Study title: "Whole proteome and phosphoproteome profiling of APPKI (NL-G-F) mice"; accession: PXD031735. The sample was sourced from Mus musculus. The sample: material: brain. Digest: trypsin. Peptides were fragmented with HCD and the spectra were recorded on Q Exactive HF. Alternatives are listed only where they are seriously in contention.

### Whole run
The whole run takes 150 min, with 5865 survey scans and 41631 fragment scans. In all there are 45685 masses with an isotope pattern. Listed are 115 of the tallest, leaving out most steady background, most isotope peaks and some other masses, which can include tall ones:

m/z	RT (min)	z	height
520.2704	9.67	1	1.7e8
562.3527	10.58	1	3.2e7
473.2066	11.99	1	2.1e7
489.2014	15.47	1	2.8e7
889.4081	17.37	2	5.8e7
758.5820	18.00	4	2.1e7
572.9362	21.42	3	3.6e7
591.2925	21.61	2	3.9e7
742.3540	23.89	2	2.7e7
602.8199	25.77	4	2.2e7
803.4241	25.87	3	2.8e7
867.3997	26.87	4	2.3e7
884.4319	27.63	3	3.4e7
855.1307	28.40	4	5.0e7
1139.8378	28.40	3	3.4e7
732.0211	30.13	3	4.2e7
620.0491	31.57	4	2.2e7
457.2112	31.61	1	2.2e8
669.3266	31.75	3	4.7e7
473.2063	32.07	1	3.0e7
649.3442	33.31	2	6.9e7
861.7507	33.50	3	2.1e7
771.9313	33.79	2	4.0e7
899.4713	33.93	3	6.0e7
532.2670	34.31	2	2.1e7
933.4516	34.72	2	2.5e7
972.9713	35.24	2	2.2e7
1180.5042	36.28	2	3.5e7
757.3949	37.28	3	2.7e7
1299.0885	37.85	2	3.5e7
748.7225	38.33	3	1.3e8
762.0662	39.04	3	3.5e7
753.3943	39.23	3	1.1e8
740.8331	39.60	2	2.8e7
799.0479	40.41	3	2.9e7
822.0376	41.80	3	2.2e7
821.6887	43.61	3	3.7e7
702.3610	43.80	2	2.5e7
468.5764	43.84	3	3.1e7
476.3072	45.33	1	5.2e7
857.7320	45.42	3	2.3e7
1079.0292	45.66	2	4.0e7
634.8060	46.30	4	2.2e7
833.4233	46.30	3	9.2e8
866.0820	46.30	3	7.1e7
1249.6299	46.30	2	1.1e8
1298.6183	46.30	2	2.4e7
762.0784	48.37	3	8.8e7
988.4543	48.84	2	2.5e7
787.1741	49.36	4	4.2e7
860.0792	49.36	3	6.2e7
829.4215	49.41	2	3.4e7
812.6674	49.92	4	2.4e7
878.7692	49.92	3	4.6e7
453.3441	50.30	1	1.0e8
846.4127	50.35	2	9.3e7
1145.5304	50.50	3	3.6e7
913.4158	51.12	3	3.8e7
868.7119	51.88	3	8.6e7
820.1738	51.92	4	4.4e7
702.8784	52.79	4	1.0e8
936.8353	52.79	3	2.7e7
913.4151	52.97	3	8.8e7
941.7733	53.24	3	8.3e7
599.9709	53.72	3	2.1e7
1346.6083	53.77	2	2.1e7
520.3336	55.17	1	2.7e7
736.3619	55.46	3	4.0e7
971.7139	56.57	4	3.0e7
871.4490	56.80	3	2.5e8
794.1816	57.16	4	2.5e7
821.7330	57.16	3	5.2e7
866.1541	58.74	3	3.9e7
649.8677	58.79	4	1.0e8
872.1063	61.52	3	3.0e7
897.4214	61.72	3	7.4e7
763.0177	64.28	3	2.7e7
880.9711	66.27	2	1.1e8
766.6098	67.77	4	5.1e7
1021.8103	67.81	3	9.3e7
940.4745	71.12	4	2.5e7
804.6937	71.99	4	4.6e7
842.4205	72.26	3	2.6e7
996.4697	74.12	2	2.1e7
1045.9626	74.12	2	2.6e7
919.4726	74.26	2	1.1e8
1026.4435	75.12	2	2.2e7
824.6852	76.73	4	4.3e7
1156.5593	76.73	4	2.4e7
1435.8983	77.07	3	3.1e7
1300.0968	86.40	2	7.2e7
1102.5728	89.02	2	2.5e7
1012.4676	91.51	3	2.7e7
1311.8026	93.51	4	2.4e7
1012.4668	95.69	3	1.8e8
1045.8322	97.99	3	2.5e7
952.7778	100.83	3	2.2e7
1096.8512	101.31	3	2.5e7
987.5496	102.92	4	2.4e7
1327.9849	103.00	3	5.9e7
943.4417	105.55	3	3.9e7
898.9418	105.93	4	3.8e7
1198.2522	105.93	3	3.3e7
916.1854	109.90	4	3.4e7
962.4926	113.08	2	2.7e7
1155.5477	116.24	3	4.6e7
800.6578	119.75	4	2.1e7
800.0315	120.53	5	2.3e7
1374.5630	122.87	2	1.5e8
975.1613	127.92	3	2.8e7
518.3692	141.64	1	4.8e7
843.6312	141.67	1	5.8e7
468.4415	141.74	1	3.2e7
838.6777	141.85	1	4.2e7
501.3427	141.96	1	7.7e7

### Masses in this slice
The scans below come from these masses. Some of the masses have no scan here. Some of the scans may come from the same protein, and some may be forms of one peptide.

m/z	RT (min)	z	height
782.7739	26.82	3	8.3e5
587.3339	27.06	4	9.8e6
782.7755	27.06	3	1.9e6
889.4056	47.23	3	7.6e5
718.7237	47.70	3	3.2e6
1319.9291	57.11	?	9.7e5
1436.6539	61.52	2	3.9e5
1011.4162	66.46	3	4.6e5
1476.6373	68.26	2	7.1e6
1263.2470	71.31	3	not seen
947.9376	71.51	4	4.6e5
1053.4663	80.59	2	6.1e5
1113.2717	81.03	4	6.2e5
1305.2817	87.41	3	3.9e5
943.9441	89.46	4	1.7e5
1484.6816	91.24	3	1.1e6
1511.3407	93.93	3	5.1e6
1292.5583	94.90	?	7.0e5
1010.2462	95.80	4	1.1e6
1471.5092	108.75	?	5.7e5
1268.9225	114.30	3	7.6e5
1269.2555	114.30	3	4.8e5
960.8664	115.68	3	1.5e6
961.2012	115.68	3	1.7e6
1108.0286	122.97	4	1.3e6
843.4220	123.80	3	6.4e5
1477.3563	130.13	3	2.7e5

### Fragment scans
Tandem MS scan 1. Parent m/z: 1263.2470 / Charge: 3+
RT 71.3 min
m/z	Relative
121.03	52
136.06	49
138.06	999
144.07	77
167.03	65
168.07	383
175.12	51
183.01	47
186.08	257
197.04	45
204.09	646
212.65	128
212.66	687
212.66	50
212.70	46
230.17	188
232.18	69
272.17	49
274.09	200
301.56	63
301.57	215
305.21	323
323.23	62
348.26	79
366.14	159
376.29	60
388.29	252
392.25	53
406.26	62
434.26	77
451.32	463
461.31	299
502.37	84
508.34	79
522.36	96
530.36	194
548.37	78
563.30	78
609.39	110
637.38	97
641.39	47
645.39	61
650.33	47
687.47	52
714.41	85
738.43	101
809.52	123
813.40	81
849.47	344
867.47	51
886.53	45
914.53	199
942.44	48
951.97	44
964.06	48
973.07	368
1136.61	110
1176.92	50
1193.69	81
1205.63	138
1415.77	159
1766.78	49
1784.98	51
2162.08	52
Assigned peaks: y1 = 451.32 | y5 = 849.47 | cleaved tag = 305.21 | y3 = 637.38 | b4 = 813.40 | y2 = 508.34 | b2 = 563.30 | b1 = 434.26 | a1 = 406.26 | b5 = 942.44 | b3 = 650.33 | y6^2 = 641.39
Candidate sequences: {"(tmtpro)-EESYES(ph)S(ph)GEHESLTM(ox)ESLK(tmtpro)PDEGK(tmtpro) via the M+1 peak": "25%", "(tmtpro)-EESYES(ph)SGEHES(ph)LTM(ox)ESLK(tmtpro)PDEGK(tmtpro) via the M+1 peak": "15%", "(tmtpro)-EESYES(ph)SGEHESLTM(ox)ES(ph)LK(tmtpro)PDEGK(tmtpro) via the M+1 peak": "15%", "(tmtpro)-EESYES(ph)SGEHESLT(ph)M(ox)ESLK(tmtpro)PDEGK(tmtpro) via the M+1 peak": "10%"}

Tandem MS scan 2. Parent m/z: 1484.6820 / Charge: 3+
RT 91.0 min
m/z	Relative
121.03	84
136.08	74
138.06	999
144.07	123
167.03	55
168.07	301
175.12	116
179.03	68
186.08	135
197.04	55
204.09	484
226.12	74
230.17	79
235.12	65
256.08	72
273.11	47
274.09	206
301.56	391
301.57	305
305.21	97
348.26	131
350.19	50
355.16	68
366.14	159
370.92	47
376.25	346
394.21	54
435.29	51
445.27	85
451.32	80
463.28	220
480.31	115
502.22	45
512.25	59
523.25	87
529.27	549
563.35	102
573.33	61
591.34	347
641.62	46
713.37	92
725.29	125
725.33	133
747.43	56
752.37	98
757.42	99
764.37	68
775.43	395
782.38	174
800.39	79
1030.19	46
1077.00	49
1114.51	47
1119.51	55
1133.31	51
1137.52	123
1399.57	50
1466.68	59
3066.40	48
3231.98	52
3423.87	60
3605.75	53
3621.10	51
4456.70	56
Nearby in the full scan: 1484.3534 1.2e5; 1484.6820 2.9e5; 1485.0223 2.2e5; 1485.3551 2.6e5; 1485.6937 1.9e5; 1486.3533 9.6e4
Assigned peaks: y4 = 529.27 | b5 = 775.43 | b3 = 591.34 | b1 = 376.25 | b2 = 463.28 | y7-H3PO4 = 782.38 | a1 = 348.26 | y10-H3PO4 = 1137.52 | y1 = 175.12 | a3 = 563.35 | b5-H2O = 757.42 | cleaved tag = 305.21 | int PPAQE = 523.25 | b2-H2O = 445.27 | imm(Y) = 136.08 | int PQE = 355.16 | b3-H2O = 573.33 | y13-H3PO4 = 1466.68 | y4-NH3 = 512.25 | a5 = 747.43 | int PPAQ = 394.21 | a2 = 435.29
Candidate sequences: {"(tmtpro)-ASQPSPPAQEAGYSTLAQSYTPDHPSELPEEPSS(ph)PQER via the M+2 peak": "50%", "(tmtpro)-ASQPSPPAQEAGYSTLAQSYTPDHPSELPEEPS(ph)SPQER via the M+2 peak": "5%"}

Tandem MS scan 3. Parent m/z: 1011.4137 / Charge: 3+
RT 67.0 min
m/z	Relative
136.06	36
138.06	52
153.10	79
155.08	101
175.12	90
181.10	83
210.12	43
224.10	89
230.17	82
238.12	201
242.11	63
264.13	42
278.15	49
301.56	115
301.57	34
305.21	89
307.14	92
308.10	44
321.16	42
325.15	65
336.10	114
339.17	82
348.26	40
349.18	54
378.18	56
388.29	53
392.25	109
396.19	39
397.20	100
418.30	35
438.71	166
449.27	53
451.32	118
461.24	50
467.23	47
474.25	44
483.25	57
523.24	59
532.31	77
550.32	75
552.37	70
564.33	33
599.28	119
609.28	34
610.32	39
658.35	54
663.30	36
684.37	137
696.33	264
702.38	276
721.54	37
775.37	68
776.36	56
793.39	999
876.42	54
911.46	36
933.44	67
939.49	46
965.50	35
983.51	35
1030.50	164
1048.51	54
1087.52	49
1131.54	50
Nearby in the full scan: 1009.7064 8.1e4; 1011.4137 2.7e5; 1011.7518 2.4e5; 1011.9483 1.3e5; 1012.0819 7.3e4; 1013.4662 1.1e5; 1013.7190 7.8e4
Assigned peaks: y7 = 793.39 | y6 = 696.33 | y8-H3PO4^2 = 438.71 | y10-H3PO4 = 1030.50 | y5 = 599.28 | int T(ph)PG = 336.10 | b1 = 392.25 | int PG = 155.08 | y7^2 = 397.20 | y1 = 175.12 | cleaved tag = 305.21 | int PGS-H2O = 224.10 | b3-H2O = 532.31 | b3 = 550.32 | y7-H2O = 775.37 | y9-H3PO4 = 933.44 | int PGS = 242.11 | y7-NH3 = 776.36 | y8-H3PO4 = 876.42 | y3 = 349.18 | b2 = 449.27 | y11-H3PO4 = 1131.54 | y9-H3PO4^2 = 467.23 | y12-NH3^2 = 663.30
Candidate sequences: {"(tmtpro)-SGTS(ph)T(ph)PTT(ph)PGSTAITPGT(ph)PPSYSSR": "45%", "(tmtpro)-SGTST(ph)PT(ph)T(ph)PGSTAITPGT(ph)PPSYSSR": "10%", "(tmtpro)-SGTS(ph)T(ph)PTTPGS(ph)TAITPGT(ph)PPSYSSR": "10%", "(tmtpro)-SGTS(ph)T(ph)PTTPGST(ph)AITPGT(ph)PPSYSSR": "10%"}

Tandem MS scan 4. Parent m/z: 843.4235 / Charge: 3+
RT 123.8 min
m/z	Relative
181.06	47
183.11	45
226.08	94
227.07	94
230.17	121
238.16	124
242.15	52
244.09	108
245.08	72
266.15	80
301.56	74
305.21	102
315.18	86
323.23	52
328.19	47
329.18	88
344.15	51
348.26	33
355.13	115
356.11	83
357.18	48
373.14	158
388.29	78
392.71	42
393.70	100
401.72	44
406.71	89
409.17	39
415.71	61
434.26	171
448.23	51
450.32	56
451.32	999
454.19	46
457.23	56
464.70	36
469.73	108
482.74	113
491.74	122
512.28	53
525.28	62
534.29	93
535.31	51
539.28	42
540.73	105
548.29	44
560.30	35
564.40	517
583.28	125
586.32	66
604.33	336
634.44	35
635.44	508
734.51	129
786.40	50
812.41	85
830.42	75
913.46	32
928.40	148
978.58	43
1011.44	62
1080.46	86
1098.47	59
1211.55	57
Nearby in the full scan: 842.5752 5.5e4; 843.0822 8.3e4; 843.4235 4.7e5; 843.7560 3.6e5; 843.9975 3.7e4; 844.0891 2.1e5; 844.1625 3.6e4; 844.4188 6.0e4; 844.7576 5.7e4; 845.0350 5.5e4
Assigned peaks: y1 = 451.32 | y2 = 564.40 | y3 = 635.44 | b3-H3PO4 = 604.33 | b1 = 434.26 | int QDE = 373.14 | b5 = 928.40 | y4 = 734.51 | int QDE-H2O = 355.13 | int QD = 244.09 | cleaved tag = 305.21 | int DE-H2O = 227.07 | b5-H3PO4 = 830.42 | int DE = 245.08 | b6-H2O = 1011.44 | b7-H3PO4 = 1098.47 | b8-H3PO4 = 1211.55 | int IQ = 242.15 | b2 = 535.31 | int DEV = 344.15 | int IQD = 357.18 | y6 = 978.58
Candidate sequences: {"(tmtpro)-ETS(ph)PETS(ph)LIQDEVALK(tmtpro)": "65%", "(tmtpro)-ETS(ph)PET(ph)SLIQDEVALK(tmtpro)": "35%"}

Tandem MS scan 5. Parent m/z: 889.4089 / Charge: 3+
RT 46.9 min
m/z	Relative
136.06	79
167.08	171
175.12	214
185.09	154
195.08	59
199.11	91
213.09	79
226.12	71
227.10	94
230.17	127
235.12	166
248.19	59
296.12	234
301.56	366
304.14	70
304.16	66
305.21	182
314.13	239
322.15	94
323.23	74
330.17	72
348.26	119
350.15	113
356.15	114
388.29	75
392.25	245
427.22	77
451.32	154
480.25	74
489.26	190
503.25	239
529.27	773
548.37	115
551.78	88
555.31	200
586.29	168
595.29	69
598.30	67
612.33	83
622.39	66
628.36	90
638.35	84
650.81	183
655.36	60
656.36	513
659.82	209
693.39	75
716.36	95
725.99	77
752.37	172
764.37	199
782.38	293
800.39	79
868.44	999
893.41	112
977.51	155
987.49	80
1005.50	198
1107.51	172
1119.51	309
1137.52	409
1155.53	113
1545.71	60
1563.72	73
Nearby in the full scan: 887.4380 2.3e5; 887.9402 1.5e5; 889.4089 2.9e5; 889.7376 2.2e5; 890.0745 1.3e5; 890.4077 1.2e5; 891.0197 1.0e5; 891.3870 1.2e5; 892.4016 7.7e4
Assigned peaks: b5 = 868.44 | y4 = 529.27 | b3 = 656.36 | y10-H3PO4 = 1137.52 | y7-H3PO4 = 782.38 | b1 = 392.25 | int TPD = 314.13 | b6^2 = 503.25 | int TPD-H2O = 296.12 | y1 = 175.12 | b9^2 = 659.82 | b2 = 555.31 | b6 = 1005.50 | b9-H2O^2 = 650.81 | cleaved tag = 305.21 | int PS-H2O = 167.08 | b8-H2O^2 = 586.29 | int HP = 235.12 | a6 = 977.51 | int PS = 185.09 | int PEE = 356.15 | int PDH = 350.15 | b10^2 = 716.36 | int HPS = 322.15 | int PE = 227.10 | int TP = 199.11 | a3 = 628.36 | b7^2 = 551.78 | b3-H2O = 638.35 | b6-H2O = 987.49 | int PD = 213.09 | int PSEL = 427.22 | y14-H3PO4 = 1563.72 | int SEL = 330.17 | int PQ = 226.12 | int HPS-H2O = 304.14 | b8^2 = 595.29 | y5-H3PO4 = 598.30 | y2 = 304.16
Candidate sequences: {"(tmtpro)-SYTPDHPSELPEEPSS(ph)PQER": "95%"}

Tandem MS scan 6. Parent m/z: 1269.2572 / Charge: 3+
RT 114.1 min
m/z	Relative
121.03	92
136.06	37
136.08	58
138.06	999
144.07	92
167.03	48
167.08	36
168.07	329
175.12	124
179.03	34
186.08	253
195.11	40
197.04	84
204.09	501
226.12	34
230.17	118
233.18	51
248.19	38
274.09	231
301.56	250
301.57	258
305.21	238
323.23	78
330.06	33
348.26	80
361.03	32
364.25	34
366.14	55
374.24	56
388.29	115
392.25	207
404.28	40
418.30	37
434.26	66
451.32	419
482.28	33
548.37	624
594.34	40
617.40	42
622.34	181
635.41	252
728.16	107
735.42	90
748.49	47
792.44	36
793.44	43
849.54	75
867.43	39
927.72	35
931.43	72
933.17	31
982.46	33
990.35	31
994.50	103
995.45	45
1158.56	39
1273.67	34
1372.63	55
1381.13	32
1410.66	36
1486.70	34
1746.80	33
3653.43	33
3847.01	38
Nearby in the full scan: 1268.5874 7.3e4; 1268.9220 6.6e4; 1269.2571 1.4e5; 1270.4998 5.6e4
Assigned peaks: y2 = 548.37 | y1 = 451.32 | y3 = 635.41 | cleaved tag = 305.21 | b1 = 392.25 | b3 = 622.34 | b7 = 994.50 | b4 = 735.42 | y5 = 849.54 | imm(Y) = 136.08 | y4 = 748.49 | b5 13C = 793.44 | y3-H2O = 617.40 | a3 = 594.34 | b5 = 792.44 | a1 = 364.25 | b13-H3PO4 = 1746.80
Candidate sequences: {"(tmtpro)-STELGSDYYELS(ph)DSRGSAQES(ph)LDTISPK(tmtpro) via the M+2 peak": "10%", "(tmtpro)-STELGSDY(ph)YELSDSRGSAQES(ph)LDTISPK(tmtpro) via the M+2 peak": "10%", "(tmtpro)-STELGSDYYELSDSRGS(ph)AQES(ph)LDTISPK(tmtpro) via the M+2 peak": "5%", "(tmtpro)-STELGSDYYELSDS(ph)RGSAQES(ph)LDTISPK(tmtpro) via the M+2 peak": "5%"}

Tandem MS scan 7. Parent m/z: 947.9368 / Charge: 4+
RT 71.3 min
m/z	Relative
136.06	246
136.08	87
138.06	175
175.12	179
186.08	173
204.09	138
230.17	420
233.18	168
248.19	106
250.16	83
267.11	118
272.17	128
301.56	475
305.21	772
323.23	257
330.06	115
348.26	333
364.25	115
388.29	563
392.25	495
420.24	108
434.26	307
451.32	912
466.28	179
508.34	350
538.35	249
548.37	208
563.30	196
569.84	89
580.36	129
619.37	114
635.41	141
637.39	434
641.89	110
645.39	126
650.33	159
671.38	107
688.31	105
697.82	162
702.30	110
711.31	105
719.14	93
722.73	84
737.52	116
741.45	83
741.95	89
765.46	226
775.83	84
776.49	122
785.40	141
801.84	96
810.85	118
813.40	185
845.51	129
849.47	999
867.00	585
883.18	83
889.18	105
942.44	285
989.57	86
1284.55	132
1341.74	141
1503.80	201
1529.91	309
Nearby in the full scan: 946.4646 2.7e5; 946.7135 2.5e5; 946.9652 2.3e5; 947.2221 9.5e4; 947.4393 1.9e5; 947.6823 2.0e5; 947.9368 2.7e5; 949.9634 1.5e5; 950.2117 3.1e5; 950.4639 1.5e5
Assigned peaks: y5 = 849.47 | y1 = 451.32 | cleaved tag = 305.21 | y3 = 637.39 | y2 = 508.34 | b1 = 434.26 | b5 = 942.44 | b2 = 563.30 | b4 = 813.40 | b3 = 650.33 | a4 = 785.40 | b9-H3PO4 = 1284.55 | int K(tmtpro)PD = 645.39 | y3-H2O = 619.37 | b10-H3PO4^2 = 711.31 | y8^2 13C = 741.95 | imm(Y) = 136.08 | b11-H3PO4^2 = 775.83 | y8^2 = 741.45
Candidate sequences: {"(tmtpro)-EESYESS(ph)GEHES(ph)LTM(ox)ESLK(tmtpro)PDEGK(tmtpro) via the M+2 peak": "25%", "(tmtpro)-EESYES(ph)SGEHES(ph)LTM(ox)ESLK(tmtpro)PDEGK(tmtpro) via the M+2 peak": "25%", "(tmtpro)-EESYESS(ph)GEHESLT(ph)M(ox)ESLK(tmtpro)PDEGK(tmtpro) via the M+2 peak": "20%", "(tmtpro)-EESYES(ph)SGEHESLT(ph)M(ox)ESLK(tmtpro)PDEGK(tmtpro) via the M+2 peak": "20%"}

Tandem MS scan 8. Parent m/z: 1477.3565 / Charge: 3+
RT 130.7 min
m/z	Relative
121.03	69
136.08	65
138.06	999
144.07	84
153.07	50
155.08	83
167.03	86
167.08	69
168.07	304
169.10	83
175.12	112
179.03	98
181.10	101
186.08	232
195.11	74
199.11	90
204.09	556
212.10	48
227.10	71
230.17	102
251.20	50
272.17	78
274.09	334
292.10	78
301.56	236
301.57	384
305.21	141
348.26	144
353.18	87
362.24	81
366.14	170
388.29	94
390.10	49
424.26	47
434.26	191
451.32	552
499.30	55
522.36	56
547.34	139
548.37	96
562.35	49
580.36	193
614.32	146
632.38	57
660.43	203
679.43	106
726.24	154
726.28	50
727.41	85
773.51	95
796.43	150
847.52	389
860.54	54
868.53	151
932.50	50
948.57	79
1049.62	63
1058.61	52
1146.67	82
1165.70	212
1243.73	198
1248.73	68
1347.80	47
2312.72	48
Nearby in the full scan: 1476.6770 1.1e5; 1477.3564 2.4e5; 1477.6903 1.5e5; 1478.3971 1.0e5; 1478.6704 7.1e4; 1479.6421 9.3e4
Assigned peaks: y1 = 451.32 | y5 = 847.52 | y9 = 1243.73 | y2 = 580.36 | b5-H3PO4 = 796.43 | b3 = 614.32 | cleaved tag = 305.21 | y3 = 679.43 | b4 = 727.41 | y8 = 1146.67 | b1 = 362.24 | y6 = 948.57 | imm(Y) = 136.08 | y7 = 1049.62 | b2 = 499.30 | y2-H2O = 562.35 | y5^2 = 424.26
Candidate sequences: {"(tmtpro)-GHDLS(ph)PLAS(ph)DILTNTSGSM(ox)DEGDDYLPPTTPAVEK(tmtpro) via the M+2 peak": "15%", "(tmtpro)-GHDLS(ph)PLASDILTNTS(ph)GSM(ox)DEGDDYLPPTTPAVEK(tmtpro) via the M+2 peak": "15%", "(tmtpro)-GHDLS(ph)PLASDILTNTSGS(ph)M(ox)DEGDDYLPPTTPAVEK(tmtpro) via the M+2 peak": "15%", "(tmtpro)-GHDLS(ph)PLASDILT(ph)NTSGSM(ox)DEGDDYLPPTTPAVEK(tmtpro) via the M+2 peak": "10%"}

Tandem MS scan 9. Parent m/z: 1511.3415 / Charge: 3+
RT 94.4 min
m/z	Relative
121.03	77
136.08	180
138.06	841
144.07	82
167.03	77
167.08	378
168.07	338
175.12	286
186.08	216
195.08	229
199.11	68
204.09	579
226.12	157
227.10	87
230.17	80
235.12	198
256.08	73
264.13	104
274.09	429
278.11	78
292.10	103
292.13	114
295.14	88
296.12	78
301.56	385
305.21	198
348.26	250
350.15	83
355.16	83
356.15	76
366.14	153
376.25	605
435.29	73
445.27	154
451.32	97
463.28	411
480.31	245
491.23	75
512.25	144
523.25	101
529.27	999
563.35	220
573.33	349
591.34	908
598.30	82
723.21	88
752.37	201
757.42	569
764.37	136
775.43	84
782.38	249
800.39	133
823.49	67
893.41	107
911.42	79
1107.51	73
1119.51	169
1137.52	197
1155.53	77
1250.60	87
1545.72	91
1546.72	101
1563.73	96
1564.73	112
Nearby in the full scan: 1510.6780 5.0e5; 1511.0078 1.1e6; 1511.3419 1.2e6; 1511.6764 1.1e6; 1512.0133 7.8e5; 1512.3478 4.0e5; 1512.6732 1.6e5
Assigned peaks: y4 = 529.27 | b3 = 591.34 | b1 = 376.25 | b5-H3PO4 = 757.42 | b2 = 463.28 | b3-H2O = 573.33 | y1 = 175.12 | a1 = 348.26 | y7-H3PO4 = 782.38 | a3 = 563.35 | int HP = 235.12 | cleaved tag = 305.21 | y10-H3PO4 = 1137.52 | imm(Y) = 136.08 | int QP = 226.12 | b2-H2O = 445.27 | y4-NH3 = 512.25 | int AGY = 292.13 | y14-H3PO4 13C = 1564.73 | int PPAQE = 523.25 | y14-H3PO4 = 1563.73 | y11-H3PO4 = 1250.60 | int PE = 227.10 | int PQE = 355.16 | int PDH = 350.15 | y5-H3PO4 = 598.30 | y8-H3PO4 = 911.42 | int PEE = 356.15 | a2 = 435.29 | int TP = 199.11
Candidate sequences: {"(tmtpro)-ASQPS(ph)PPAQEAGYSTLAQSYTPDHPSELPEEPSS(ph)PQER via the M+2 peak": "75%"}

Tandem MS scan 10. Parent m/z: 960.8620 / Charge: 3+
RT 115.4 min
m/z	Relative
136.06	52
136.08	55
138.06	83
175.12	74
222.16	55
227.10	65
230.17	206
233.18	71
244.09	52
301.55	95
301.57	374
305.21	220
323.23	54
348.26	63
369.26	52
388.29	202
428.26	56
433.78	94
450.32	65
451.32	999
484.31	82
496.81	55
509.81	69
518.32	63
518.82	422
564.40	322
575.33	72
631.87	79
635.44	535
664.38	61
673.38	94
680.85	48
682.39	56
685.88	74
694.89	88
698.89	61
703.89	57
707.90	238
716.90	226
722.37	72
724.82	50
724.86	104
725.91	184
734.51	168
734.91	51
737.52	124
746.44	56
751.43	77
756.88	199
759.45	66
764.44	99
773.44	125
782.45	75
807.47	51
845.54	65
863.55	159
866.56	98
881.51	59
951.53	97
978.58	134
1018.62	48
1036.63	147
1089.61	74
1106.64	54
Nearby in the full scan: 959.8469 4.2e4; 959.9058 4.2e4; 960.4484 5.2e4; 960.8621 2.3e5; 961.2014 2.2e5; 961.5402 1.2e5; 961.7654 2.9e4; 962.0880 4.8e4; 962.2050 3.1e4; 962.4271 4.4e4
Assigned peaks: y1 = 451.32 | y3 = 635.44 | b4-H3PO4^2 = 518.82 | y2 = 564.40 | cleaved tag = 305.21 | b8-H3PO4^2 = 725.91 | y4 = 734.51 | y5 = 863.55 | b4-H3PO4 = 1036.63 | y6 = 978.58 | b1 = 737.52 | b2 = 866.56 | b2^2 = 433.78 | b3^2 = 484.31 | b6-H3PO4^2 = 631.87 | b9-H3PO4^2 = 782.45 | y7-NH3 = 1089.61 | b7-H2O^2 = 722.37 | int PE = 227.10 | y5-H2O = 845.54 | b7-H3PO4^2 = 682.39 | y7 = 1106.64 | b1^2 = 369.26 | int QD = 244.09 | b6^2 = 680.85
Candidate sequences: {"(tmtpro)-K(tmtpro)ETS(ph)PETSLIQDEVALK(tmtpro)": "98%"}

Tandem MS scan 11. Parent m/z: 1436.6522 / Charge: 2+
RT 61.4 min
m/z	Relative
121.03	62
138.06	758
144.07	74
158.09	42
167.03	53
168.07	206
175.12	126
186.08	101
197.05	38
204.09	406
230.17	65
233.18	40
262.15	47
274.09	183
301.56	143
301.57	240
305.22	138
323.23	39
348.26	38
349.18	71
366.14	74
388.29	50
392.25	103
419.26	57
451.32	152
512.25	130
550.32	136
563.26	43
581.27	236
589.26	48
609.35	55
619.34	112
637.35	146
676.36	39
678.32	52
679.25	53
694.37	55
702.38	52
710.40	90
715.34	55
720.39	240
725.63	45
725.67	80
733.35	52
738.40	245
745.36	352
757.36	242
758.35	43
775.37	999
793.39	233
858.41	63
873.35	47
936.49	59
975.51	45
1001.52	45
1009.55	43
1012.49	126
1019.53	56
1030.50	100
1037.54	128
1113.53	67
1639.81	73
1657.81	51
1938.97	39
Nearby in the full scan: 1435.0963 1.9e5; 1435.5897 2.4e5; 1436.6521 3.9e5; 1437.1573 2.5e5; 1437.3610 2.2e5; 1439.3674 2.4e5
Assigned peaks: y7-H3PO4 = 775.37 | b5 = 738.40 | b5-H2O = 720.39 | y5-H3PO4 = 581.27 | b4 = 637.35 | cleaved tag = 305.22 | b3 = 550.32 | y4 = 512.25 | b8 = 1037.54 | y1 = 175.12 | b4-H2O = 619.34 | b1 = 392.25 | y10-H3PO4 = 1030.50 | a5 = 710.40 | int AIT(ph) = 366.14 | y3 = 349.18 | b7 = 936.49 | b8-H2O = 1019.53 | a4 = 609.35 | y5 = 679.25 | y6-H3PO4 = 678.32 | y2 = 262.15 | y7 = 873.35 | a8 = 1009.55 | y1-NH3 = 158.09
Candidate sequences: {"(tmtpro)-SGTSTPTTPGSTAIT(ph)PGTPPS(ph)YSSR": "45%", "(tmtpro)-SGTSTPTTPGS(ph)TAITPGTPPS(ph)YSSR": "20%", "(tmtpro)-SGTSTPTT(ph)PGSTAITPGTPPS(ph)YSSR": "15%", "(tmtpro)-SGTSTPTTPGST(ph)AITPGTPPS(ph)YSSR": "15%"}

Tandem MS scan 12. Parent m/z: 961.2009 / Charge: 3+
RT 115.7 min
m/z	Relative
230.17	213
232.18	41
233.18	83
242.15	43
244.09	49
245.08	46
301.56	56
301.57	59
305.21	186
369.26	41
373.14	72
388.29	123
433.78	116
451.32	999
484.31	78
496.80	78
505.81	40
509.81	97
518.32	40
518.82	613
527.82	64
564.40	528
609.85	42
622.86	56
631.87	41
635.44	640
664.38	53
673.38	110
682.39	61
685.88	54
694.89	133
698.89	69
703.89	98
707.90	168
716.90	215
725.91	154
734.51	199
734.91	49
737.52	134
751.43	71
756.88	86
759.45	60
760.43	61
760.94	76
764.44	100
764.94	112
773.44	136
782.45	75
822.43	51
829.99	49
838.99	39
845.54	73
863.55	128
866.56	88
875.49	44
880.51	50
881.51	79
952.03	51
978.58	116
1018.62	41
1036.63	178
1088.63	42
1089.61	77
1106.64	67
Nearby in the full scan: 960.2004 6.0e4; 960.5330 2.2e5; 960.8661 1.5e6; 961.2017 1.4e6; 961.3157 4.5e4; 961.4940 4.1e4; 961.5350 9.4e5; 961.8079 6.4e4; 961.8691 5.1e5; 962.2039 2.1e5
Assigned peaks: y1 = 451.32 | y3 = 635.44 | b4-H3PO4^2 = 518.82 | y2 = 564.40 | y4 = 734.51 | cleaved tag = 305.21 | b4-H3PO4 = 1036.63 | b8-H3PO4^2 = 725.91 | b1 = 737.52 | y5 = 863.55 | b2^2 = 433.78 | y6 = 978.58 | b2 = 866.56 | b3^2 = 484.31 | y7-NH3 = 1089.61 | b9-H3PO4^2 = 782.45 | y5-H2O = 845.54 | int QDE = 373.14 | y7 = 1106.64 | b7-H3PO4^2 = 682.39 | b9-H2O^2 = 822.43 | int QD = 244.09 | int DE = 245.08 | int IQ = 242.15 | y7-H2O = 1088.63 | b1^2 = 369.26 | b6-H3PO4^2 = 631.87 | b10-H3PO4^2 = 838.99
Candidate sequences: {"(tmtpro)-K(tmtpro)ETS(ph)PETSLIQDEVALK(tmtpro) via the M+1 peak": "98%"}

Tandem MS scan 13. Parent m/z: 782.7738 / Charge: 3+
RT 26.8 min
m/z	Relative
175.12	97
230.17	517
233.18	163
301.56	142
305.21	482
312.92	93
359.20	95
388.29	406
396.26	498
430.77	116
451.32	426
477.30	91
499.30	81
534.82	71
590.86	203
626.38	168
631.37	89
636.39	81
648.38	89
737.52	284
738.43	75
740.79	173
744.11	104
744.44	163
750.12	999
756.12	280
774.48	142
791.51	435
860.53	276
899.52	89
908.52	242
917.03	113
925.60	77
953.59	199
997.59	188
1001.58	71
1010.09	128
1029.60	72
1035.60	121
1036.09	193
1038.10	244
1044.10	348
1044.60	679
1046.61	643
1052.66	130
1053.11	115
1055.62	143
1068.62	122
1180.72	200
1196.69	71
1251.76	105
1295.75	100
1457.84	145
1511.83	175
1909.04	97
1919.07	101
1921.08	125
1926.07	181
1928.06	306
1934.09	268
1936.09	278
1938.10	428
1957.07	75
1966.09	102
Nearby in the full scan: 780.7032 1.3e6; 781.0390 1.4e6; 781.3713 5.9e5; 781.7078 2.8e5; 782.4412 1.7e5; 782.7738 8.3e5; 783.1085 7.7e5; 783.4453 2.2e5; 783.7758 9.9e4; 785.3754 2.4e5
Assigned peaks: precursor-H3PO4^3 = 750.12 | y4^2 = 396.26 | cleaved tag = 305.21 | y4 = 791.51 | y1 = 451.32 | b1 = 737.52 | y5-H3PO4 = 860.53 | b5^2 = 590.86 | b5 = 1180.72 | b3 = 953.59 | y6-H3PO4 = 997.59 | y11-H3PO4 = 1511.83 | b6^2 = 626.38 | b8-H3PO4 = 1457.84 | y4-NH3 = 774.48 | b4 = 1052.66 | y7-H3PO4 = 1068.62 | y5-H3PO4^2 = 430.77 | b6 = 1251.76 | y9-H3PO4 = 1295.75 | b3^2 = 477.30 | b11-H3PO4^2 = 899.52 | y9-H3PO4^2 = 648.38 | y6-H3PO4^2 = 499.30 | a3 = 925.60 | y7-H3PO4^2 = 534.82 | y8-H3PO4 = 1196.69
Candidate sequences: {"(tmtpro)-K(tmtpro)SEVQAHS(ph)PSRK(tmtpro)": "99%"}

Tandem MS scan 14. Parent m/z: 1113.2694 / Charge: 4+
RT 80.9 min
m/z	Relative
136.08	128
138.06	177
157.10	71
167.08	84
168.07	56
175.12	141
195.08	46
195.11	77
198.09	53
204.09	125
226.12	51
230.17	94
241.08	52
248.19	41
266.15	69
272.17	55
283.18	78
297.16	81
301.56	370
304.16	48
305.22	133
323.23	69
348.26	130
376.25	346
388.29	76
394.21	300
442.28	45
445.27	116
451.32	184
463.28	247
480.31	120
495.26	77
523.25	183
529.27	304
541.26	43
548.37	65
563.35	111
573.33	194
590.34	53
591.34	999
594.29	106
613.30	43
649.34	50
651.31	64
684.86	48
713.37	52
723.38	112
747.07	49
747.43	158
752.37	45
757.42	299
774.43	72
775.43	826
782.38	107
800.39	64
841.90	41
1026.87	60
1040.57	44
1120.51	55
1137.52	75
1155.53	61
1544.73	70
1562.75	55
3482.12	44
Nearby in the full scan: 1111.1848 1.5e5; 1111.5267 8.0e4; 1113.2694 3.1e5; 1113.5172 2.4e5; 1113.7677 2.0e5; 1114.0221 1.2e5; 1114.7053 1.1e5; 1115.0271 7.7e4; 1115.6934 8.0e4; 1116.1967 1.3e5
Assigned peaks: b3 = 591.34 | b5 = 775.43 | b1 = 376.25 | y4 = 529.27 | int PPAQ = 394.21 | b5-H2O = 757.42 | b2 = 463.28 | b3-H2O = 573.33 | int PPAQE = 523.25 | a5 = 747.43 | y1 = 175.12 | cleaved tag = 305.22 | a1 = 348.26 | imm(Y) = 136.08 | b2-H2O = 445.27 | a3 = 563.35 | y7-H2O = 782.38 | int PPAQEA = 594.29 | int PAQ = 297.16 | int PP = 195.11 | y10-H2O = 1137.52 | int PPA = 266.15 | y7 = 800.39 | y10 = 1155.53 | int QP = 226.12 | y2 = 304.16 | b8 = 1040.57
Candidate sequences: {"(tmtpro)-ASQPSPPAQEAGYSTLAQSYT(ph)PDHPSELPEEPSSPQER": "25%", "(tmtpro)-ASQPSPPAQEAGYSTLAQSY(ph)TPDHPSELPEEPSSPQER": "15%", "(tmtpro)-ASQPSPPAQEAGY(ph)STLAQSYTPDHPSELPEEPSSPQER": "15%", "(tmtpro)-ASQPSPPAQEAGYSTLAQS(ph)YTPDHPSELPEEPSSPQER": "10%"}

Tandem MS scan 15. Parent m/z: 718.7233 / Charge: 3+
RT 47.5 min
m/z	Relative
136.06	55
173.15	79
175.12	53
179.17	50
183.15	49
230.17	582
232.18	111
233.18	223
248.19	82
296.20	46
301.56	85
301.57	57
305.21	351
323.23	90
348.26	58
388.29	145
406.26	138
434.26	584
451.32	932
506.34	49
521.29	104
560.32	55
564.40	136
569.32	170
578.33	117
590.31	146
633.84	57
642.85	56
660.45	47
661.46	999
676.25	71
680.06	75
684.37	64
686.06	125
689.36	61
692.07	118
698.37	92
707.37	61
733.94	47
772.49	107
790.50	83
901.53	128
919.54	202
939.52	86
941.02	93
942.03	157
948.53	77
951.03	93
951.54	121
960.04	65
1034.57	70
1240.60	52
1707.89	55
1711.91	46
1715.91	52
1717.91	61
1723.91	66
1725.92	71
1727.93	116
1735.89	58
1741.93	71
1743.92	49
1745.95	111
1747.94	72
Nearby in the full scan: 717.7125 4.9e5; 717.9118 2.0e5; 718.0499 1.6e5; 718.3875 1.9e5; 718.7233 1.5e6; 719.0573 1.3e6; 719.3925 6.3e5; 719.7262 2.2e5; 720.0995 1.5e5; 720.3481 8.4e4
Assigned peaks: y3 = 661.46 | y1 = 451.32 | b1 = 434.26 | cleaved tag = 305.21 | y5 = 919.54 | b5-H3PO4^2 = 569.32 | b3-H3PO4 = 590.31 | a1 = 406.26 | y2 = 564.40 | y5-H2O = 901.53 | precursor-H3PO4^3 = 686.06 | y4-H2O = 772.49 | b2 = 521.29 | b7-H3PO4^2 = 698.37 | y4 = 790.50 | y6 = 1034.57 | b6-H3PO4^2 = 633.84 | y7^2 = 733.94
Candidate sequences: {"(tmtpro)-ESS(ph)K(tmtpro)DEEPLK(tmtpro)": "98%"}

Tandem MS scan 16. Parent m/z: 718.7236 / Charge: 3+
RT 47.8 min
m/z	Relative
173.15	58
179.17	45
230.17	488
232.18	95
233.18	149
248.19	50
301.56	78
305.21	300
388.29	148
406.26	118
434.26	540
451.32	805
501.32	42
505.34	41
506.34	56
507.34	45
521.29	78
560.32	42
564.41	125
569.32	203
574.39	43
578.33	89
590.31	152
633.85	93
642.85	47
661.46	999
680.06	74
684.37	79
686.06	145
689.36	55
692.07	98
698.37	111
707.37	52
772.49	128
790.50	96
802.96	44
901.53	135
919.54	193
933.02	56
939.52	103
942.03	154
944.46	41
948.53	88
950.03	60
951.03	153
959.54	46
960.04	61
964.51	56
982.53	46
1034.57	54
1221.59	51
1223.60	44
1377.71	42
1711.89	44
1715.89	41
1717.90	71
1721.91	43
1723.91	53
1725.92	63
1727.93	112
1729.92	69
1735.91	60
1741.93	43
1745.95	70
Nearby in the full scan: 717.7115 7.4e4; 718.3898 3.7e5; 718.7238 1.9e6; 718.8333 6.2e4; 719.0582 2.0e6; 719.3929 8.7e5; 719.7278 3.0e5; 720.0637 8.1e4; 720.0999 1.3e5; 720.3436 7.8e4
The same precursor as scan 15 and at about the same time. Recurring here: scan 15's b1, b2, y1, y2, y3, y4, y5 and y6.
Assigned peaks: y3 = 661.46 | y1 = 451.32 | b1 = 434.26 | cleaved tag = 305.21 | b5-H3PO4^2 = 569.32 | y5 = 919.54 | b3-H3PO4 = 590.31 | precursor-H3PO4^3 = 686.06 | y5-H2O = 901.53 | y4-H2O = 772.49 | y2 = 564.41 | a1 = 406.26 | b7-H3PO4^2 = 698.37 | y4 = 790.50 | b6-H3PO4^2 = 633.85 | b2 = 521.29 | y6 = 1034.57
Candidate sequences: {"(tmtpro)-ESS(ph)K(tmtpro)DEEPLK(tmtpro)": "98%"}

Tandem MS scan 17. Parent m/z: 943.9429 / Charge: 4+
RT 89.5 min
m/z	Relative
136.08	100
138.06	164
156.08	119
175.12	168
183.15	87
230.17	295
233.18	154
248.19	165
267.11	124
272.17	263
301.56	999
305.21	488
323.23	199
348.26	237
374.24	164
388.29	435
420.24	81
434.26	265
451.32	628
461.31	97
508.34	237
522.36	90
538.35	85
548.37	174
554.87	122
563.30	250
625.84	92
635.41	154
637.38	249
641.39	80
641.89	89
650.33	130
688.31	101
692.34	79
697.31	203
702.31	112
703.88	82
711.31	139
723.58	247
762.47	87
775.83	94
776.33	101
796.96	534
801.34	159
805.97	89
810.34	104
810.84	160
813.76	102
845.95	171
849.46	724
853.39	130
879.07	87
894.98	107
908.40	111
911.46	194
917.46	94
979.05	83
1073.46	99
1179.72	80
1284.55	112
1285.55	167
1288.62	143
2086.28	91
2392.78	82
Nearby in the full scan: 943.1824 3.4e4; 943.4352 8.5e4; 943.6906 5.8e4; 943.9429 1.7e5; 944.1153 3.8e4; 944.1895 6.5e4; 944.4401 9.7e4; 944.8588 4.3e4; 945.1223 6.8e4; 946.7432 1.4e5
Assigned peaks: y5 = 849.46 | y1 = 451.32 | y9-H3PO4^2 = 796.96 | cleaved tag = 305.21 | b1 = 434.26 | b2 = 563.30 | y3 = 637.38 | y2 = 508.34 | y9^2 = 845.95 | b9-H3PO4 13C = 1285.55 | b10-H3PO4^2 = 711.31 | b3 = 650.33 | b9-H3PO4 = 1284.55 | b11-H3PO4^2 13C = 776.33 | imm(Y) = 136.08 | b11-H3PO4^2 = 775.83 | y6^2 13C = 641.89 | y6^2 = 641.39
Candidate sequences: {"(tmtpro)-EESYES(ph)SGEHESLTMES(ph)LK(tmtpro)PDEGK(tmtpro) via the M+2 peak": "40%", "(tmtpro)-EESYESS(ph)GEHESLTMES(ph)LK(tmtpro)PDEGK(tmtpro) via the M+2 peak": "35%", "(tmtpro)-EESYES(ph)SGEHES(ph)LTMESLK(tmtpro)PDEGK(tmtpro) via the M+2 peak": "5%"}

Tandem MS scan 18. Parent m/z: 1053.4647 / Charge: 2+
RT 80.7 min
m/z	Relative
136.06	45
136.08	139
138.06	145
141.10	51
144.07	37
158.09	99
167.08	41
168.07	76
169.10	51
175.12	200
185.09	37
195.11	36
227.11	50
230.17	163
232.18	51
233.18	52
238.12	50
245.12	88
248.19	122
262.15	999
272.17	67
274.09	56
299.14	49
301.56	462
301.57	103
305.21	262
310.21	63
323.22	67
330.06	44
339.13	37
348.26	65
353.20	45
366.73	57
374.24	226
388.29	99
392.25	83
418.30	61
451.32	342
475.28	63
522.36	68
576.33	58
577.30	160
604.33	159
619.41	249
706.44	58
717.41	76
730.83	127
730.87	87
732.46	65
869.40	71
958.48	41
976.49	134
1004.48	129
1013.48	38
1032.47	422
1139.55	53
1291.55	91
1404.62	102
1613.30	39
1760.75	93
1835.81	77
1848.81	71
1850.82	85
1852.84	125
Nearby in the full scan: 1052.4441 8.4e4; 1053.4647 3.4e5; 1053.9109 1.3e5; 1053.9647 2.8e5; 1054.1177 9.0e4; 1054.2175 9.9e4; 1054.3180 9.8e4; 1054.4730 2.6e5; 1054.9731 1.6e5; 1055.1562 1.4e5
Assigned peaks: y2 = 262.15 | y8 = 1032.47 | cleaved tag = 305.21 | y1 = 175.12 | y5 = 577.30 | b3-H3PO4 = 604.33 | imm(Y) = 136.08 | b7-H3PO4 = 976.49 | precursor-H3PO4^2 = 1004.48 | y12 = 1404.62 | y1-NH3 = 158.09 | y11 = 1291.55 | y2-NH3 = 245.12 | b1 = 392.25 | b4-H3PO4 = 717.41 | y7 = 869.40 | b2-H3PO4 = 475.28 | b8-H3PO4 = 1139.55
Candidate sequences: {"(tmtpro)-ST(ph)ELGSDYYELSDSR": "75%", "(tmtpro)-S(ph)TELGSDYYELSDSR": "25%"}

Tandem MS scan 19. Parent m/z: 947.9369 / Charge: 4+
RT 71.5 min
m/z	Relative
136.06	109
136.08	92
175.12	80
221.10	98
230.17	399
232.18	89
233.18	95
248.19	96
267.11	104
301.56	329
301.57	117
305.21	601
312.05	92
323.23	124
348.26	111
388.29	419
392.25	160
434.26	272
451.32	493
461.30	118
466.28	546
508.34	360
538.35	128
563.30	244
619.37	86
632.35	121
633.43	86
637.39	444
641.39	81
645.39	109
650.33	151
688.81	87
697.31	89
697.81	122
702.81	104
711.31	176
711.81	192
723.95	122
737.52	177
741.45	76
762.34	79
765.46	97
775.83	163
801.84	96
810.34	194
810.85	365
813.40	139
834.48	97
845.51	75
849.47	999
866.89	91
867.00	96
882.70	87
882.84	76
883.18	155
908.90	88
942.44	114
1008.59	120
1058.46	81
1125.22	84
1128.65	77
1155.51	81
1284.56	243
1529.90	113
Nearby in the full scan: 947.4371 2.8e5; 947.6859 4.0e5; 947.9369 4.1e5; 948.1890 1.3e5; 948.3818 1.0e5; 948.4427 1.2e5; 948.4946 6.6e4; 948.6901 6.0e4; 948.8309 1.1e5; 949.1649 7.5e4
Assigned peaks: y5 = 849.47 | cleaved tag = 305.21 | y1 = 451.32 | y3 = 637.39 | y2 = 508.34 | b1 = 434.26 | b2 = 563.30 | b9-H3PO4 = 1284.56 | b10-H3PO4^2 13C = 711.81 | b10-H3PO4^2 = 711.31 | b11-H3PO4^2 = 775.83 | b3 = 650.33 | b4 = 813.40 | b5 = 942.44 | int K(tmtpro)PD = 645.39 | imm(Y) = 136.08 | y3-H2O = 619.37 | int SLK(tmtpro) = 633.43 | y6^2 = 641.39 | b8-H3PO4 = 1155.51 | y8^2 = 741.45
Candidate sequences: {"(tmtpro)-EESYES(ph)SGEHESLT(ph)M(ox)ESLK(tmtpro)PDEGK(tmtpro) via the M+2 peak": "25%", "(tmtpro)-EESYESS(ph)GEHESLT(ph)M(ox)ESLK(tmtpro)PDEGK(tmtpro) via the M+2 peak": "25%", "(tmtpro)-EESYES(ph)SGEHES(ph)LTM(ox)ESLK(tmtpro)PDEGK(tmtpro) via the M+2 peak": "20%", "(tmtpro)-EESYESS(ph)GEHES(ph)LTM(ox)ESLK(tmtpro)PDEGK(tmtpro) via the M+2 peak": "20%"}

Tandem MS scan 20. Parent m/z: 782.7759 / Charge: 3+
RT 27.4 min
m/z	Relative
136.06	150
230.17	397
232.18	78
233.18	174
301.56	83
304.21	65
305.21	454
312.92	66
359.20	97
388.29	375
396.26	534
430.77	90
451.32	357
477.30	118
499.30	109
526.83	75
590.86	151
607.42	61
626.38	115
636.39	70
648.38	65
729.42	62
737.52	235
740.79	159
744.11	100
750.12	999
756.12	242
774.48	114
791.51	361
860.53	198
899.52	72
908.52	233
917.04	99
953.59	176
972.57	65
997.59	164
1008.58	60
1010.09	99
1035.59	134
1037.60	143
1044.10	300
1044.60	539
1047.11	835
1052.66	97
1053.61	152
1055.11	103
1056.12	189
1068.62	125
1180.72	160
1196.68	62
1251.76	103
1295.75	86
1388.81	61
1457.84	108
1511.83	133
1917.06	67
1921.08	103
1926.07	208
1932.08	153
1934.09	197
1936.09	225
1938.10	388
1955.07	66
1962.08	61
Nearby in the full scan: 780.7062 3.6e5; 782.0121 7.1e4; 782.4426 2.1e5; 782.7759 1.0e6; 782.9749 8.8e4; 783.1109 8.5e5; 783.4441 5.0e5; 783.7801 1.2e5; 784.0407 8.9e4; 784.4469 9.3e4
Same precursor as scan 13. Shared peaks include that scan's b4, b5, b5^2, b6, b6^2, y1, y4 and y4^2.
Assigned peaks: precursor-H3PO4^3 = 750.12 | y4^2 = 396.26 | cleaved tag = 305.21 | y4 = 791.51 | y1 = 451.32 | b1 = 737.52 | y5-H3PO4 = 860.53 | b3 = 953.59 | y6-H3PO4 = 997.59 | b5 = 1180.72 | b5^2 = 590.86 | y11-H3PO4 = 1511.83 | y7-H3PO4 = 1068.62 | b3^2 = 477.30 | b6^2 = 626.38 | y4-NH3 = 774.48 | y6-H3PO4^2 = 499.30 | b8-H3PO4 = 1457.84 | b6 = 1251.76 | b4 = 1052.66 | y5-H3PO4^2 = 430.77 | y9-H3PO4 = 1295.75 | b4^2 = 526.83 | b11-H3PO4^2 = 899.52 | y2^2 = 304.21 | y9-H3PO4^2 = 648.38 | y8-H3PO4 = 1196.68 | b8-H3PO4^2 = 729.42 | b7 = 1388.81 | y2 = 607.42
Candidate sequences: {"(tmtpro)-K(tmtpro)SEVQAHS(ph)PSRK(tmtpro)": "99%"}

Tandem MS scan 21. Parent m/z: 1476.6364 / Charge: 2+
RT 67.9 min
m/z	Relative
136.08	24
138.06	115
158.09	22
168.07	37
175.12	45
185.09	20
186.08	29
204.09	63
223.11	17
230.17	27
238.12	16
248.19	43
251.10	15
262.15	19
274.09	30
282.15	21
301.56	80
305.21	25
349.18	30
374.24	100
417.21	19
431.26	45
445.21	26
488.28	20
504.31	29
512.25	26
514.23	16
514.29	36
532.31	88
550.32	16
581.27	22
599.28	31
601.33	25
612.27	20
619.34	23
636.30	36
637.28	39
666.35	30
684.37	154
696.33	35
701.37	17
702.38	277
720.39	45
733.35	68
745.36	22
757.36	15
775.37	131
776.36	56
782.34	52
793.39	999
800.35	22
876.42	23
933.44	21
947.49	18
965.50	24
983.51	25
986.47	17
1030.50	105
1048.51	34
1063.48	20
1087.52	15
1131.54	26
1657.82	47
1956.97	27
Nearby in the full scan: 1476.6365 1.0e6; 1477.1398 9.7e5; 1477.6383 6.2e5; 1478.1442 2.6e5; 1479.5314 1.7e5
Assigned peaks: y7 = 793.39 | y7-H2O = 775.37 | y10-H3PO4 = 1030.50 | b3-H2O = 532.31 | y7-NH3 = 776.36 | y17-H3PO4 = 1657.82 | b2-H2O = 431.26 | y1 = 175.12 | y6 = 696.33 | y5 = 599.28 | y3 = 349.18 | y20-H3PO4 = 1956.97 | y4 = 512.25 | int PPSY = 445.21 | y11-H3PO4 = 1131.54 | cleaved tag = 305.21 | imm(Y) = 136.08 | y8-H3PO4 = 876.42 | b4-H3PO4 = 619.34 | b5-H3PO4 = 800.35 | y5-H2O = 581.27 | y1-NH3 = 158.09 | int PPS = 282.15 | y9-H3PO4 = 933.44 | int PS = 185.09 | y2 = 262.15 | int SY-CO = 223.11 | b3 = 550.32 | int SY = 251.10
Candidate sequences: {"(tmtpro)-SGTS(ph)T(ph)PTTPGSTAITPGT(ph)PPSYSSR": "40%", "(tmtpro)-SGTST(ph)PT(ph)TPGSTAITPGT(ph)PPSYSSR": "25%", "(tmtpro)-SGTS(ph)TPT(ph)TPGSTAITPGT(ph)PPSYSSR": "20%"}

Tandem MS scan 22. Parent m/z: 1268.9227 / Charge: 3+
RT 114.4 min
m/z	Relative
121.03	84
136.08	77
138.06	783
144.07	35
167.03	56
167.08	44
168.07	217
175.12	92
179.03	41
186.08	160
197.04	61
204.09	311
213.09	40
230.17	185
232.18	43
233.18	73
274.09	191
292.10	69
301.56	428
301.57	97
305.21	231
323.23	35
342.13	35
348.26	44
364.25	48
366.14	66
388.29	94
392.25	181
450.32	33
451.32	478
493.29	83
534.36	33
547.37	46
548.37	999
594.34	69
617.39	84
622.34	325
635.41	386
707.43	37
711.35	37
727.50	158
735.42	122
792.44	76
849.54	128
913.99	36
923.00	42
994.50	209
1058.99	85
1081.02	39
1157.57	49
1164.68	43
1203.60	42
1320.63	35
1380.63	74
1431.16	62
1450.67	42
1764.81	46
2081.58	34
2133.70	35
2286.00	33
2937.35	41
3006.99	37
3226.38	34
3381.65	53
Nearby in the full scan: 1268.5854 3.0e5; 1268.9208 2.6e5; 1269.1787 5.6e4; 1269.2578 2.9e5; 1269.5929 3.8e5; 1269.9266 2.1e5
Assigned peaks: y2 = 548.37 | y1 = 451.32 | y3 = 635.41 | b3 = 622.34 | cleaved tag = 305.21 | b7 = 994.50 | b1 = 392.25 | y5 = 849.54 | b4 = 735.42 | y3-H2O = 617.39 | b2 = 493.29 | imm(Y) = 136.08 | b5 = 792.44 | a3 = 594.34 | b8 = 1157.57 | a1 = 364.25 | b13 = 1764.81 | y8 = 1164.68 | a4 = 707.43 | b9 = 1320.63
Candidate sequences: {"(tmtpro)-STELGSDYYELSDS(ph)RGS(ph)AQESLDTISPK(tmtpro) via the M+1 peak": "65%", "(tmtpro)-STELGSDYYELS(ph)DSRGS(ph)AQESLDTISPK(tmtpro) via the M+1 peak": "10%", "(tmtpro)-STELGSDYYELS(ph)DS(ph)RGSAQESLDTISPK(tmtpro) via the M+1 peak": "10%"}

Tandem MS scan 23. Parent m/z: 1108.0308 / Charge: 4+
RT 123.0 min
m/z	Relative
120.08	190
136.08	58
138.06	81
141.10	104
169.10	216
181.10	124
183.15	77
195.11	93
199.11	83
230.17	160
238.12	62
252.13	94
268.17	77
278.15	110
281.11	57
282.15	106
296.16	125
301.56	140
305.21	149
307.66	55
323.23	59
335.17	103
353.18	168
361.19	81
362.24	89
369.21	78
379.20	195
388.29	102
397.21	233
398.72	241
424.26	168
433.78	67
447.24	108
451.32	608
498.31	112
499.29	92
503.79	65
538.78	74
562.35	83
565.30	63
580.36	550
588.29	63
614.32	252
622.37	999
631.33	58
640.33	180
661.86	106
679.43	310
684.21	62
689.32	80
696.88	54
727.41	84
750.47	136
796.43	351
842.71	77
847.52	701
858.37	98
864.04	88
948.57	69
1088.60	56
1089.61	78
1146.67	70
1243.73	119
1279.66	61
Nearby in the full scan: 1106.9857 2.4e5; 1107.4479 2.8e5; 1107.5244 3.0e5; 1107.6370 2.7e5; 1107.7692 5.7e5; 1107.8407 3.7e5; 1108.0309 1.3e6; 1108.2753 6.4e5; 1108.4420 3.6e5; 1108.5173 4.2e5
Assigned peaks: y9^2 = 622.37 | y5 = 847.52 | y1 = 451.32 | y2 = 580.36 | b5-H3PO4 = 796.43 | y3 = 679.43 | b3 = 614.32 | b5-H3PO4^2 = 398.72 | int PPTT = 397.21 | int PA = 169.10 | b10-H3PO4^2 = 640.33 | y5^2 = 424.26 | cleaved tag = 305.21 | y4 = 750.47 | int PPT = 296.16 | int PT-H2O = 181.10 | y9 = 1243.73 | int PPT-H2O = 278.15 | b6-H3PO4^2 = 447.24 | int PA-CO = 141.10 | int PP = 195.11 | b2 = 499.29 | b1 = 362.24 | b4 = 727.41 | y2-H2O = 562.35 | int PT = 199.11 | b10^2 = 689.32 | int PLAS = 369.21 | int PAV = 268.17 | y8 = 1146.67 | y6 = 948.57 | b7-H3PO4^2 = 503.79 | b8^2 = 588.29 | int PPTTPA = 565.30 | b10-H3PO4 = 1279.66 | imm(Y) = 136.08 | b3^2 = 307.66 | b11-H3PO4^2 = 696.88
Candidate sequences: {"(tmtpro)-GHDLS(ph)PLASDILTNTS(ph)GSM(ox)DEGDDYLPPTTPAVEK(tmtpro) via the M+1 peak": "20%", "(tmtpro)-GHDLS(ph)PLASDILTNTSGS(ph)M(ox)DEGDDYLPPTTPAVEK(tmtpro) via the M+1 peak": "20%", "(tmtpro)-GHDLS(ph)PLASDILT(ph)NTSGSM(ox)DEGDDYLPPTTPAVEK(tmtpro) via the M+1 peak": "20%", "(tmtpro)-GHDLS(ph)PLASDILTNT(ph)SGSM(ox)DEGDDYLPPTTPAVEK(tmtpro) via the M+1 peak": "15%"}

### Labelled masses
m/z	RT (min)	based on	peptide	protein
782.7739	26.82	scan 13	(tmtpro)-K(tmtpro)SEVQAHS(ph)PSRK(tmtpro)	Map2
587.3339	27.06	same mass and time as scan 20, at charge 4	(tmtpro)-K(tmtpro)SEVQAHS(ph)PSRK(tmtpro)	Map2
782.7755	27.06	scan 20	(tmtpro)-K(tmtpro)SEVQAHS(ph)PSRK(tmtpro)	Map2
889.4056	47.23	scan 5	(tmtpro)-SYTPDHPSELPEEPSS(ph)PQER	Map2
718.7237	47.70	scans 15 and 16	(tmtpro)-ESS(ph)K(tmtpro)DEEPLK(tmtpro)	Map2
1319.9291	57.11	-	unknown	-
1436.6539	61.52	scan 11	(tmtpro)-SGTSTPTTPGSTAIT(ph)PGTPPS(ph)YSSR (site uncertain)	Map2
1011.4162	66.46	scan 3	(tmtpro)-SGTS(ph)T(ph)PTT(ph)PGSTAITPGT(ph)PPSYSSR (only a guess)	Map2, if the peptide is right
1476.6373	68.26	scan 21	(tmtpro)-SGTS(ph)T(ph)PTTPGSTAITPGT(ph)PPSYSSR (site uncertain)	Map2
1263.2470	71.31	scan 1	(tmtpro)-EESYES(ph)S(ph)GEHESLTM(ox)ESLK(tmtpro)PDEGK(tmtpro) via the M+1 peak (only a guess)	Map2, if the peptide is right
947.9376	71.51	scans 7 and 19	(tmtpro)-EESYES(ph)SGEHESLT(ph)M(ox)ESLK(tmtpro)PDEGK(tmtpro) via the M+2 peak (site uncertain)	Map2
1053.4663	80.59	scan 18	(tmtpro)-ST(ph)ELGSDYYELSDSR (site uncertain)	Map2
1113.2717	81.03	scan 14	(tmtpro)-ASQPSPPAQEAGYSTLAQSYT(ph)PDHPSELPEEPSSPQER (only a guess)	Map2, if the peptide is right
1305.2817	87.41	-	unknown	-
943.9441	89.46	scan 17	(tmtpro)-EESYES(ph)SGEHESLTMES(ph)LK(tmtpro)PDEGK(tmtpro) via the M+2 peak (only a guess)	Map2, if the peptide is right
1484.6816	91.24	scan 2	(tmtpro)-ASQPSPPAQEAGYSTLAQSYTPDHPSELPEEPSS(ph)PQER via the M+2 peak (uncertain)	Map2, if the peptide is right
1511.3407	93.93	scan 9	(tmtpro)-ASQPS(ph)PPAQEAGYSTLAQSYTPDHPSELPEEPSS(ph)PQER via the M+2 peak (uncertain)	Map2, if the peptide is right
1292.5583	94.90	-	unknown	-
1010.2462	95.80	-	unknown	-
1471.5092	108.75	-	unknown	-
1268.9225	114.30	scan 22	(tmtpro)-STELGSDYYELSDS(ph)RGS(ph)AQESLDTISPK(tmtpro) via the M+1 peak (site uncertain)	Map2
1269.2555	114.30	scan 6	(tmtpro)-STELGSDYYELS(ph)DSRGSAQES(ph)LDTISPK(tmtpro) via the M+2 peak (only a guess)	Map2, if the peptide is right
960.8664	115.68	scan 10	(tmtpro)-K(tmtpro)ETS(ph)PETSLIQDEVALK(tmtpro)	Map2
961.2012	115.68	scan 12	(tmtpro)-K(tmtpro)ETS(ph)PETSLIQDEVALK(tmtpro) via the M+1 peak	Map2
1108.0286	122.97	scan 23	(tmtpro)-GHDLS(ph)PLASDILTNTS(ph)GSM(ox)DEGDDYLPPTTPAVEK(tmtpro) via the M+1 peak (only a guess)	Map2, if the peptide is right
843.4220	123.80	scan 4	(tmtpro)-ETS(ph)PETS(ph)LIQDEVALK(tmtpro) (site uncertain)	Map2
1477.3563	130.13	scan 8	(tmtpro)-GHDLS(ph)PLAS(ph)DILTNTSGSM(ox)DEGDDYLPPTTPAVEK(tmtpro) via the M+2 peak (only a guess)	Map2, if the peptide is right

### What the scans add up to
- Scans 4, 5, 7, 10, 11, 12, 13, 15, 16, 18, 19, 20, 21 and 22: 9 peptides of Microtubule-associated protein 2 (Map2, P20357). These scans cover residues 363-372, 583-610, 640-659, 1134-1174, 1478-1489 and 1592-1616 of its 1828 residues. Scans 1, 2, 3, 6, 8, 9, 14, 17 and 23 may belong here too.